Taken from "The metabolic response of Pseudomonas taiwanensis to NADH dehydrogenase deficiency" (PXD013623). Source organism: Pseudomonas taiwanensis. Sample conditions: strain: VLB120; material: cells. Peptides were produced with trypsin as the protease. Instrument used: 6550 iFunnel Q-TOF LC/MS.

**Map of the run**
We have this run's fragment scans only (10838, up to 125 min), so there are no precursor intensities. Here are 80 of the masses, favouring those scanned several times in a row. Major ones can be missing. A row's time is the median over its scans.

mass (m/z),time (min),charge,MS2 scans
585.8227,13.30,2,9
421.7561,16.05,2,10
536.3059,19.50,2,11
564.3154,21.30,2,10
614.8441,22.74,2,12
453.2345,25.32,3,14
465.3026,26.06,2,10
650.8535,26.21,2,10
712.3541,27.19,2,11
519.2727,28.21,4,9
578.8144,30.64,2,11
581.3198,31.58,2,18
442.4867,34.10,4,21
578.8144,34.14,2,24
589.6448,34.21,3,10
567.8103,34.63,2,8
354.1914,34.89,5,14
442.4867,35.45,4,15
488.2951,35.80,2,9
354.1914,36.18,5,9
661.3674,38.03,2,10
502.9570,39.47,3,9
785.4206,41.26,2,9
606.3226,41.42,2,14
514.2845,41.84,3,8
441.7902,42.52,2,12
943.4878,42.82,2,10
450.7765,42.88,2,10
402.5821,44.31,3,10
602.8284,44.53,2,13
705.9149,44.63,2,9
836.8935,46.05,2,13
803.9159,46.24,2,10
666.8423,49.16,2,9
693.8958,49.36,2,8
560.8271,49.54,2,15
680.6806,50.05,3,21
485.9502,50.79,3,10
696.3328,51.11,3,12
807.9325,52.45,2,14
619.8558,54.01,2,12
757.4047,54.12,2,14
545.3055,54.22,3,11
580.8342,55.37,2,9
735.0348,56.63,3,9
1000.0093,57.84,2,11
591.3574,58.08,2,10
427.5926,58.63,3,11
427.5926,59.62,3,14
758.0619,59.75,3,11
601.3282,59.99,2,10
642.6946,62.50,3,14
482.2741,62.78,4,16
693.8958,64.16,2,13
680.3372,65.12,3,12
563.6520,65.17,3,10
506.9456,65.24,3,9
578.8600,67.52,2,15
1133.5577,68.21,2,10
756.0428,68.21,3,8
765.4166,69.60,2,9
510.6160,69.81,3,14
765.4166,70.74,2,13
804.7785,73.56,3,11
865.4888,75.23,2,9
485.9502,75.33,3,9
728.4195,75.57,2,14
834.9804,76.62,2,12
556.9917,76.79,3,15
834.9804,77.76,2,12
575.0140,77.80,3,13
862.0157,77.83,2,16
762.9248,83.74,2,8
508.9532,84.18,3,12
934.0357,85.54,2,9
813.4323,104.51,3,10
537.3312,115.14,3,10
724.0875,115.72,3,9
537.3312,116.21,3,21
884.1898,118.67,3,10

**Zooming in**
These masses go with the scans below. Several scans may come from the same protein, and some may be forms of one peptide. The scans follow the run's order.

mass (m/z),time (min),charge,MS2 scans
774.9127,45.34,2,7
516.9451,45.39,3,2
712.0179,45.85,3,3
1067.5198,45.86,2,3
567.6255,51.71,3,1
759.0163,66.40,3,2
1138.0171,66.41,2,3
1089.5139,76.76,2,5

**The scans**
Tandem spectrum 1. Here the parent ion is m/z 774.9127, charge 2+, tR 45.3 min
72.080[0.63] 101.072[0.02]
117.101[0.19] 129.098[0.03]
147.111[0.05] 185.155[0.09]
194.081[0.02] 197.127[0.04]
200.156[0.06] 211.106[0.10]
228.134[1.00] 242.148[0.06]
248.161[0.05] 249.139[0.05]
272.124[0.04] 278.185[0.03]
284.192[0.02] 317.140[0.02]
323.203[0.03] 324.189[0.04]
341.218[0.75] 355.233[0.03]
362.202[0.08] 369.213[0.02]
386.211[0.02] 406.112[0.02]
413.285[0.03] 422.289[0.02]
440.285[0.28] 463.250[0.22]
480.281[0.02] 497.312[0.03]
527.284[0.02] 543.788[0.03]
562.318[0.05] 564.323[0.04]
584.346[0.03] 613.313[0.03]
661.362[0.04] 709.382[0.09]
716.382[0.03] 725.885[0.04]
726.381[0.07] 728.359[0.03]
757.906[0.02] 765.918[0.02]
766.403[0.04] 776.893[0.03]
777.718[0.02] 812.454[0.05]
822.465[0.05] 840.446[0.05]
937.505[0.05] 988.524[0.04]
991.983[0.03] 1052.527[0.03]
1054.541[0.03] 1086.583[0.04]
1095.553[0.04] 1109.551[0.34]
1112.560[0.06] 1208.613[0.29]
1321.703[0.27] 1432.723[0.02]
Ion assignments:
* 147.111 = y1 +K
* 248.161 = y2 +T
* 362.202 = y3 +N
* 463.250 = y4 +T
* 562.318 = y5 +V
* 709.382 = y6 +F
* 822.465 = y7 +L
* 937.505 = y8 +D
* 1052.527 = y9 +D
* 1109.551 = y10 +G
* 1208.613 = y11 +V
* 1321.703 = y12 +L
* 661.362 = y12++
* 228.134 = b2 +VQ
* 341.218 = b3 +L
* 440.285 = b4 +V
* 497.312 = b5 +G
* 840.446 = b8 +DDL
* 1086.583 = b10 +FV
* 1432.723 = y13-NH3
* 716.382 = y13-H2O++
* 211.106 = b2-NH3
* 323.203 = b3-H2O
* 324.189 = b3-NH3
* 480.281 = b5-NH3
* 812.454 = a8
* 765.918 = prec-H2O++
* 766.403 = prec-NH3++
* 242.148 = int QL
* 272.124 = int VGD
* 72.080 = imm V
* 101.072 = imm Q
Candidates, best first:
#1 VQLVGDDLFVTNTK [0.99]
Source protein: Enolase (eno, A0A7L9GMD1)

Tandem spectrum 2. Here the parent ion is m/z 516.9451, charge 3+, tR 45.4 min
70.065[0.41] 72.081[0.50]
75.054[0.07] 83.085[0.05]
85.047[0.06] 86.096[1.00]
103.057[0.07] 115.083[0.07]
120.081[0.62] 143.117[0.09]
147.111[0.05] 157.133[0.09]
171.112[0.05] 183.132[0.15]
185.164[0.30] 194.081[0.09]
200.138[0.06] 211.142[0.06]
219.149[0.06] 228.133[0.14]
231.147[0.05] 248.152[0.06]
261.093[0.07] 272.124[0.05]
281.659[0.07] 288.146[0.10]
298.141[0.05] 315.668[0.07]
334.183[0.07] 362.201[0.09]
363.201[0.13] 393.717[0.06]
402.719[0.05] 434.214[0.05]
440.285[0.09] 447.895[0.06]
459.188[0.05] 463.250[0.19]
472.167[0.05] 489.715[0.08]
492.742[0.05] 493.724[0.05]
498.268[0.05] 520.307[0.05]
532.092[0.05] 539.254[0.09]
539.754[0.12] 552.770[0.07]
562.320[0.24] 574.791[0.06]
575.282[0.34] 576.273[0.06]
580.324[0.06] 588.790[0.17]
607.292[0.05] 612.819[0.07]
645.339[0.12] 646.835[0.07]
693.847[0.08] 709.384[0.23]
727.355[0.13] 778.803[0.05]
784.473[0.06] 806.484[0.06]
Same neutral mass as scan 1, at another charge and at about the same time. Shared peaks include scan 1's b2, b4, y1, y3, y4, y5 and y6.
Ion assignments:
* 147.111 = y1 +K
* 362.201 = y3 +NT
* 463.250 = y4 +T
* 562.320 = y5 +V
* 281.659 = y5++
* 709.384 = y6 +F
* 228.133 = b2 +VQ
* 440.285 = b4 +LV
* 727.355 = b7 +GDD
* 200.138 = a2
* 272.124 = int VGD
* 72.081 = imm V
* 86.096 = imm L/I
* 120.081 = imm F
Candidates, best first:
#1 VQLVGDDLFVTNTK [0.99]
Source protein: Enolase (eno, A0A7L9GMD1)

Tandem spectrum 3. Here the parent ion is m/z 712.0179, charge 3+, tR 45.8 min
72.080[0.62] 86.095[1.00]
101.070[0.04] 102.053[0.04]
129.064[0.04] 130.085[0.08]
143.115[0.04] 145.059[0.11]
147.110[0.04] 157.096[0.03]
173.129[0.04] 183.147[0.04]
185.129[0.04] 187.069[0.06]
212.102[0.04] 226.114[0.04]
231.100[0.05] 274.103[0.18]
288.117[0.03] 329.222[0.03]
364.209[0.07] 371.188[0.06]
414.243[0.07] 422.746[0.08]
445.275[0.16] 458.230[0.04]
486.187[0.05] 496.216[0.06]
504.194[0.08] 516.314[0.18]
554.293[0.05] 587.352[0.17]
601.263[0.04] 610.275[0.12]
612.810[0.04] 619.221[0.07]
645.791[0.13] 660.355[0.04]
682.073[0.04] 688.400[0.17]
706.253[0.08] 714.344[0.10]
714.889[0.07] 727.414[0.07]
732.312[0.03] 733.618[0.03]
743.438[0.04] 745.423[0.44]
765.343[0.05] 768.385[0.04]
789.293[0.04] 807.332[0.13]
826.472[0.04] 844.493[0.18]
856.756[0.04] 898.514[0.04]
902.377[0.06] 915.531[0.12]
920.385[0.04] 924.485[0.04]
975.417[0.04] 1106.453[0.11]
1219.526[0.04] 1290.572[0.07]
Ion assignments:
* 445.275 = y4
* 516.314 = y5 +A
* 587.352 = y6 +A
* 688.400 = y7 +T
* 745.423 = y8 +G
* 844.493 = y9 +V
* 422.746 = y9++
* 915.531 = y10 +A
* 145.059 = b2 +SG
* 274.103 = b3 +E
* 504.194 = b5 +TE
* 619.221 = b6 +D
* 706.253 = b7 +S
* 920.385 = b9 +TI
* 1106.453 = b11 +AD
* 1219.526 = b12 +L
* 1290.572 = b13 +A
* 130.085 = y1-NH3
* 727.414 = y8-H2O
* 364.209 = y8-H2O++
* 826.472 = y9-H2O
* 898.514 = y10-NH3
* 486.187 = b5-H2O
* 789.293 = b8-H2O
* 902.377 = b9-H2O
* 157.096 = int VG
* 185.129 = int IA
* 187.069 = int GE
* 231.100 = int ET
* 288.117 = int GET
* 72.080 = imm V
* 86.095 = imm L/I
* 101.070 = imm Q
Candidates, best first:
#1 SGETEDSTIADLAVGTAAGQIK [0.99]
Source protein: Enolase (eno, A0A7L9GMD1)

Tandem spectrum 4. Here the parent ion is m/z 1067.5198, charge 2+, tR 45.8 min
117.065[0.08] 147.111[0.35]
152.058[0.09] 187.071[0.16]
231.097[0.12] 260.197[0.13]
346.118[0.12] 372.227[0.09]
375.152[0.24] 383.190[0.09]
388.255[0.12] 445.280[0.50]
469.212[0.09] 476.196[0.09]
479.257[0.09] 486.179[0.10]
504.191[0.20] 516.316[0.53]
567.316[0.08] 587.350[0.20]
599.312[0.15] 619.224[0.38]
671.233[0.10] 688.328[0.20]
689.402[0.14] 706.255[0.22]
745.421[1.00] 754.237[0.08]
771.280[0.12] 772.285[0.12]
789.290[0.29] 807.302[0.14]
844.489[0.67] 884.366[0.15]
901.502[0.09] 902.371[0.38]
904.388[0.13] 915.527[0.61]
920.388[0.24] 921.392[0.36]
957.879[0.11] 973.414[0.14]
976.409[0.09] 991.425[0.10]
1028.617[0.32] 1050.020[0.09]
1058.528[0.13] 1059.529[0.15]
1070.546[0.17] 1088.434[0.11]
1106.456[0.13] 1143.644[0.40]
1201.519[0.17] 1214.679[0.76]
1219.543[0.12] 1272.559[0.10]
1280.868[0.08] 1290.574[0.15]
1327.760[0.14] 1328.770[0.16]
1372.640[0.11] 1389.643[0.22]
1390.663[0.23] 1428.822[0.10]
The same neutral mass as scan 3, in a different charge state and at about the same time. Shared peaks include that scan's b12, b13, y4, y5, y6, y8, y9 and y10.
Ion assignments:
* 147.111 = y1 +K
* 260.197 = y2 +I
* 388.255 = y3 +Q
* 445.280 = y4 +G
* 516.316 = y5 +A
* 587.350 = y6 +A
* 745.421 = y8 +GT
* 844.489 = y9 +V
* 915.527 = y10 +A
* 1028.617 = y11 +L
* 1143.644 = y12 +D
* 1214.679 = y13 +A
* 1327.760 = y14 +I
* 1428.822 = y15 +T
* 375.152 = b4
* 504.191 = b5 +E
* 619.224 = b6 +D
* 706.255 = b7 +S
* 807.302 = b8 +T
* 920.388 = b9 +I
* 991.425 = b10 +A
* 1106.456 = b11 +D
* 1219.543 = b12 +L
* 1290.574 = b13 +A
* 1389.643 = b14 +V
* 486.179 = b5-H2O
* 789.290 = b8-H2O
* 902.371 = b9-H2O
* 973.414 = b10-H2O
* 1088.434 = b11-H2O
* 1201.519 = b12-H2O
* 1272.559 = b13-H2O
* 117.065 = a2
* 1058.528 = prec-H2O++
* 187.071 = int GE
* 231.097 = int ET
* 1328.770 = y14 isotope
Candidates, best first:
#1 SGETEDSTIADLAVGTAAGQIK [0.99]
Source protein: Enolase (eno, A0A7L9GMD1)

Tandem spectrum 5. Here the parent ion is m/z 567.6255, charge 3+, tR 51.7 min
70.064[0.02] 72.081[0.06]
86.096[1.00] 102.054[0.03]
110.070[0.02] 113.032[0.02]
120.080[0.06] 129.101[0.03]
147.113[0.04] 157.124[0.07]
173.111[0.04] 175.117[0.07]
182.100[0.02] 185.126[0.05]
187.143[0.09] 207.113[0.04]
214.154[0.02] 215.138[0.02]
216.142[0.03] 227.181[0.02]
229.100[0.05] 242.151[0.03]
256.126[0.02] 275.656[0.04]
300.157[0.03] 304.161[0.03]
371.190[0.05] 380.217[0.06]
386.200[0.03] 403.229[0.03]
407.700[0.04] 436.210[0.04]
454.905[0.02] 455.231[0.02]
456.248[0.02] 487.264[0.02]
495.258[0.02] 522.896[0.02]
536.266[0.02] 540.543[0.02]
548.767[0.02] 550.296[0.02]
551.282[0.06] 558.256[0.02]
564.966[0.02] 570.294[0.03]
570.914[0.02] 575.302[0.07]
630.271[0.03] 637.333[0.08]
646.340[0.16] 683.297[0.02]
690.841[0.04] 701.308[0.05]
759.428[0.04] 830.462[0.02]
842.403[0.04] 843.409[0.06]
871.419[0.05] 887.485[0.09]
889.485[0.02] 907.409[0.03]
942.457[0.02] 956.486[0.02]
Ion assignments:
* 147.113 = y1 +K
* 575.302 = y5
* 646.340 = y6 +A
* 759.428 = y7 +I
* 380.217 = y7++
* 830.462 = y8 +A
* 887.485 = y9 +G
* 185.126 = b2 +LA
* 386.200 = b4 +SN
* 630.271 = b6 +ED
* 701.308 = b7 +A
* 871.419 = b9 +LG
* 942.457 = b10 +A
* 129.101 = y1-H2O
* 683.297 = b7-H2O
* 242.151 = int ALG
* 300.157 = int DAL
* 371.190 = int AEAV
* 72.081 = imm V
* 86.096 = imm L/I
* 102.054 = imm E
Candidates, best first:
#1 LASNEDALGAIAEAVEK [0.99]
Source protein: Enolase (eno, A0A7L9GMD1)

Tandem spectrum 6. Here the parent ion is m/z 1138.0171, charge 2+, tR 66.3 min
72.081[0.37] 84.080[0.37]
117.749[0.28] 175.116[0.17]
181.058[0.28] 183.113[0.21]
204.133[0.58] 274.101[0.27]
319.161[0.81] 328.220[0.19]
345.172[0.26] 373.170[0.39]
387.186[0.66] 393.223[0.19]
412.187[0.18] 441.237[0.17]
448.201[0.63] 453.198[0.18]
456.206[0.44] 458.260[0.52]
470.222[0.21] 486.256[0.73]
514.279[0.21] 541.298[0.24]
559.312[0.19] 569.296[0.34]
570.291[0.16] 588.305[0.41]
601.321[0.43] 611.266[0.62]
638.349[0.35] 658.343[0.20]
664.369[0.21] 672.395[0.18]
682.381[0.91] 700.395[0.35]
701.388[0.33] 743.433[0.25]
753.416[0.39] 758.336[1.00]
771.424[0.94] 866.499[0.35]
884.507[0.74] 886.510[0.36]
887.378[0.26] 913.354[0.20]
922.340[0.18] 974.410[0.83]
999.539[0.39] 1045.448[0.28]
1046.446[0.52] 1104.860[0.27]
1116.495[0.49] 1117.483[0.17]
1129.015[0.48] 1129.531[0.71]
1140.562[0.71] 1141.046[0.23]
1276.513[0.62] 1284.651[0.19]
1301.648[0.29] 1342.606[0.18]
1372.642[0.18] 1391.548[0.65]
Ion assignments:
* 204.133 = y2 +GK
* 319.161 = y3 +D
* 448.201 = y4 +E
* 611.266 = y5 +Y
* 758.336 = y6 +F
* 887.378 = y7 +E
* 974.410 = y8 +S
* 1045.448 = y9 +A
* 1116.495 = y10 +A
* 1276.513 = y11 +C(+57.02)
* 1391.548 = y12 +D
* 387.186 = b4
* 486.256 = b5 +V
* 700.395 = b7 +TL
* 771.424 = b8 +A
* 884.507 = b9 +L
* 999.539 = b10 +D
* 1301.648 = b13 +C(+57.02)AA
* 569.296 = b6-H2O
* 682.381 = b7-H2O
* 753.416 = b8-H2O
* 866.499 = b9-H2O
* 458.260 = a5
* 672.395 = a7
* 743.433 = a8
* 1129.015 = prec-H2O++
* 274.101 = int GTD
* 373.170 = int GTDV
* 72.081 = imm V
* 84.080 = imm K-NH3
Candidates, best first:
#1 LGTDVTLALDC(+57.02)AASEFYEDGK [0.99]
Source protein: Enolase (eno, A0A7L9GMD1)

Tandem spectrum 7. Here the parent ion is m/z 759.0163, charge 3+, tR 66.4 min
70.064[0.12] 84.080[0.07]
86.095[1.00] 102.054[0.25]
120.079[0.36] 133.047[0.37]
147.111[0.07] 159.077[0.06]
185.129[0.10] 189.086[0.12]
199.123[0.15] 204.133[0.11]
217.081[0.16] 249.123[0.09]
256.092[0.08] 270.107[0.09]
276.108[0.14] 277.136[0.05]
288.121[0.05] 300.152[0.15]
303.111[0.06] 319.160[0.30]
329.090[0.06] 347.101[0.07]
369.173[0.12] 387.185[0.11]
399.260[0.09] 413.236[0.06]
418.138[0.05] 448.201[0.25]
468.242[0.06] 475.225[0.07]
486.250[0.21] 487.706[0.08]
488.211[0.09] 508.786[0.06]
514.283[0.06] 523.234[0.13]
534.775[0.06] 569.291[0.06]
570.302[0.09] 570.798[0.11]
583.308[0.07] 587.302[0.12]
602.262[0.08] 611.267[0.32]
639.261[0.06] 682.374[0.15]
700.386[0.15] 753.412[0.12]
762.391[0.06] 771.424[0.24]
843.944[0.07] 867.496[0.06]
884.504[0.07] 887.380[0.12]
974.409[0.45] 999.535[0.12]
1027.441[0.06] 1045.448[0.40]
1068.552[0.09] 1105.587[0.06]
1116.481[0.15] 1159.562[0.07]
The same neutral mass as scan 6, in a different charge state and at about the same time. The peaks in common include scan 6's y2, y3, y4, y5, y7, y8, y9 and y10.
Ion assignments:
* 147.111 = y1 +K
* 204.133 = y2 +G
* 319.160 = y3 +D
* 448.201 = y4 +E
* 611.267 = y5 +Y
* 887.380 = y7 +EF
* 974.409 = y8 +S
* 487.706 = y8++
* 1045.448 = y9 +A
* 523.234 = y9++
* 1116.481 = y10 +A
* 387.185 = b4
* 486.250 = b5 +V
* 587.302 = b6 +T
* 700.386 = b7 +L
* 771.424 = b8 +A
* 884.504 = b9 +L
* 999.535 = b10 +D
* 1159.562 = b11 +C(+57.02)
* 1027.441 = y9-H2O
* 369.173 = b4-H2O
* 468.242 = b5-H2O
* 569.291 = b6-H2O
* 682.374 = b7-H2O
* 753.412 = b8-H2O
* 159.077 = int GT
* 185.129 = int LA
* 189.086 = int TD-CO
* 217.081 = int TD
* 270.107 = int ASE-H2O
* 288.121 = int ASE
* 300.152 = int ALD
* 303.111 = int C(+57.02)AA
* 347.101 = int DC(+57.02)A
* 399.260 = int TLAL
* 413.236 = int LALD
* 418.138 = int DC(+57.02)AA
* 84.080 = imm K-NH3
* 86.095 = imm L/I
* 102.054 = imm E
* 120.079 = imm F
* 488.211 = y8++ isotope
Candidates, best first:
#1 LGTDVTLALDC(+57.02)AASEFYEDGK [0.99]
Source protein: Enolase (eno, A0A7L9GMD1)

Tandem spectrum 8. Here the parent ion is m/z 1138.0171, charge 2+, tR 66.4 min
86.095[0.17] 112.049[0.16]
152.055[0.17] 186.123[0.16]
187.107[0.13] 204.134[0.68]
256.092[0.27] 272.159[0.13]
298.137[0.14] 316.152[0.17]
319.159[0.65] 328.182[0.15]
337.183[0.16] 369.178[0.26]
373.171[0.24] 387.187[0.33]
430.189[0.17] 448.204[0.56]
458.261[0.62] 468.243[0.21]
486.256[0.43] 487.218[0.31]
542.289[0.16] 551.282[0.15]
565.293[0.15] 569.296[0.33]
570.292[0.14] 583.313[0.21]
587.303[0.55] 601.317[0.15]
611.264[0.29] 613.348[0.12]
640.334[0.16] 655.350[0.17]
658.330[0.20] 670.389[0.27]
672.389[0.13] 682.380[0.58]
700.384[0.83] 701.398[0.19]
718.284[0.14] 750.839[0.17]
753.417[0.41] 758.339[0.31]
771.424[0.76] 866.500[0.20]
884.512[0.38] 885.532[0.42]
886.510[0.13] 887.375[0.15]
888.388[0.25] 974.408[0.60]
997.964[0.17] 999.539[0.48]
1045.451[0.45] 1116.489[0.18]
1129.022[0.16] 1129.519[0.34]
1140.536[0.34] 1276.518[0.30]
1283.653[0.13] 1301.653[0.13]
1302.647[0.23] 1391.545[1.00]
The same precursor as scan 6 and at about the same time. Shared peaks include that scan's y5, y6, y7, y8, y9, y10, y11 and y12.
Ion assignments:
* 204.134 = y2 +GK
* 319.159 = y3 +D
* 448.204 = y4 +E
* 611.264 = y5 +Y
* 758.339 = y6 +F
* 887.375 = y7 +E
* 974.408 = y8 +S
* 1045.451 = y9 +A
* 1116.489 = y10 +A
* 1276.518 = y11 +C(+57.02)
* 1391.545 = y12 +D
* 272.159 = b3 +LGT
* 387.187 = b4 +D
* 486.256 = b5 +V
* 587.303 = b6 +T
* 700.384 = b7 +L
* 771.424 = b8 +A
* 884.512 = b9 +L
* 999.539 = b10 +D
* 1301.653 = b13 +C(+57.02)AA
* 186.123 = y2-H2O
* 187.107 = y2-NH3
* 430.189 = y4-H2O
* 369.178 = b4-H2O
* 468.243 = b5-H2O
* 569.296 = b6-H2O
* 682.380 = b7-H2O
* 753.417 = b8-H2O
* 866.500 = b9-H2O
* 1283.653 = b13-H2O
* 458.261 = a5
* 672.389 = a7
* 1129.022 = prec-H2O++
* 1129.519 = prec-NH3++
* 316.152 = int TDV
* 373.171 = int GTDV
* 86.095 = imm L/I
Candidates, best first:
#1 LGTDVTLALDC(+57.02)AASEFYEDGK [0.99]
Source protein: Enolase (eno, A0A7L9GMD1)

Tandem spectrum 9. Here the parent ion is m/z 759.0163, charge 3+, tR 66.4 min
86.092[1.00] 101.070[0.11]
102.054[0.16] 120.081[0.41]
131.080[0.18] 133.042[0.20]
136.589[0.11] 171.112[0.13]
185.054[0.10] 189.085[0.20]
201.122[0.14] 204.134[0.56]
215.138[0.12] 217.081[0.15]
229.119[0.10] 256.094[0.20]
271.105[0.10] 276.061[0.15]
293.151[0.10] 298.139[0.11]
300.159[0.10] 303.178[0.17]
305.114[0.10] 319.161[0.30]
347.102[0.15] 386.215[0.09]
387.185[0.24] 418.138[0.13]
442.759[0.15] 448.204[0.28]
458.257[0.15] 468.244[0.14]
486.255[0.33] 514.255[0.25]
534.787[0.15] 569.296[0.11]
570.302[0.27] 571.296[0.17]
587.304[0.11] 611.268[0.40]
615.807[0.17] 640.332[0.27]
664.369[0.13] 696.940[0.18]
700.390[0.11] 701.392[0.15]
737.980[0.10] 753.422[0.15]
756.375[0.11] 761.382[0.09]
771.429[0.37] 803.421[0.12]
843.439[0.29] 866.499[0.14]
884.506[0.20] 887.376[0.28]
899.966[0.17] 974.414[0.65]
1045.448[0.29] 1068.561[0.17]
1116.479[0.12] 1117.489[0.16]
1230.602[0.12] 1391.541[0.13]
The same precursor as scan 7 and at about the same time. Recurring here: scan 7's y2, y3, y4, y5, y7, y8, y9 and y10.
Ion assignments:
* 204.134 = y2 +GK
* 319.161 = y3 +D
* 448.204 = y4 +E
* 611.268 = y5 +Y
* 887.376 = y7 +EF
* 974.414 = y8 +S
* 1045.448 = y9 +A
* 1116.479 = y10 +A
* 1391.541 = y12 +DC(+57.02)
* 171.112 = b2 +LG
* 387.185 = b4 +TD
* 486.255 = b5 +V
* 587.304 = b6 +T
* 700.390 = b7 +L
* 771.429 = b8 +A
* 884.506 = b9 +L
* 1230.602 = b12 +DC(+57.02)A
* 468.244 = b5-H2O
* 569.296 = b6-H2O
* 753.422 = b8-H2O
* 866.499 = b9-H2O
* 458.257 = a5
* 201.122 = int VT
* 215.138 = int TL
* 217.081 = int TD
* 229.119 = int LD
* 347.102 = int DC(+57.02)A
* 418.138 = int DC(+57.02)AA
* 102.054 = imm E
* 120.081 = imm F
* 133.042 = imm C(cam)
* 1117.489 = y10 isotope
Candidates, best first:
#1 LGTDVTLALDC(+57.02)AASEFYEDGK [0.99]
Source protein: Enolase (eno, A0A7L9GMD1)

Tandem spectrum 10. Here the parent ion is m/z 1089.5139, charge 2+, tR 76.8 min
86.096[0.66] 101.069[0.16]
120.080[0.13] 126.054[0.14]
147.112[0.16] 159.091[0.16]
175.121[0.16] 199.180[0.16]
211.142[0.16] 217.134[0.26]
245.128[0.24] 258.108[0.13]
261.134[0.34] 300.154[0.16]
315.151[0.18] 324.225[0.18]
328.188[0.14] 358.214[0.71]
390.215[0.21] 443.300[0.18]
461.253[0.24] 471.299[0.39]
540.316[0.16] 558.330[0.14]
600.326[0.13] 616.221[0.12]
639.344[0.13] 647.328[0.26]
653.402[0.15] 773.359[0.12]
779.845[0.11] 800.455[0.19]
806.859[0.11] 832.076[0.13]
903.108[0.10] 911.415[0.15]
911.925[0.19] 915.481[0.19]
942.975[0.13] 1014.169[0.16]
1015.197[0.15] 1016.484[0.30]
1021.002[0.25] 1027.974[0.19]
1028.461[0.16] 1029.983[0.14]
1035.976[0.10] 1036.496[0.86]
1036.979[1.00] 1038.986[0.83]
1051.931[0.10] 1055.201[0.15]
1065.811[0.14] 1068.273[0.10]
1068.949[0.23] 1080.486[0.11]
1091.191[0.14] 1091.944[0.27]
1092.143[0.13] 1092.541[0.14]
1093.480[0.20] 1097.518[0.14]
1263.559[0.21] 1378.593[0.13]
Ion assignments:
* 147.112 = y1 +K
* 390.215 = y3 +GW
* 461.253 = y4 +A
* 647.328 = y5 +W
* 1093.480 = y9
* 1263.559 = y11 +GL
* 1378.593 = y12 +D
* 245.128 = b2 +FP
* 358.214 = b3 +I
* 471.299 = b4 +I
* 558.330 = b5 +S
* 800.455 = b7 +IE
* 915.481 = b8 +D
* 540.316 = b5-H2O
* 653.402 = b6-H2O
* 217.134 = a2
* 443.300 = a4
* 86.096 = imm L/I
* 120.080 = imm F
* 159.091 = imm W
Candidates, best first:
#1 FPIISIEDGLDESDWAGWK [0.99]
Source protein: Enolase (eno, A0A7L9GMD1)

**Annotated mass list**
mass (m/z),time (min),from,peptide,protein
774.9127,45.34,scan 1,VQLVGDDLFVTNTK,eno
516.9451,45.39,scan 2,VQLVGDDLFVTNTK,eno
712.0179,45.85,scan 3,SGETEDSTIADLAVGTAAGQIK,eno
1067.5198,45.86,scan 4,SGETEDSTIADLAVGTAAGQIK,eno
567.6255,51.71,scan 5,LASNEDALGAIAEAVEK,eno
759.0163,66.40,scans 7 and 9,LGTDVTLALDC(+57.02)AASEFYEDGK,eno
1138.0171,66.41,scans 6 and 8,LGTDVTLALDC(+57.02)AASEFYEDGK,eno
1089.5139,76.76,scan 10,FPIISIEDGLDESDWAGWK,eno

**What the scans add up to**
- Scans 1, 2, 3, 4, 5, 6, 7, 8, 9 and 10: 5 peptides of Enolase (eno, A0A7L9GMD1). These scans cover residues 216-232, 237-257, 283-301, 311-324 and 371-392 of its 429 residues.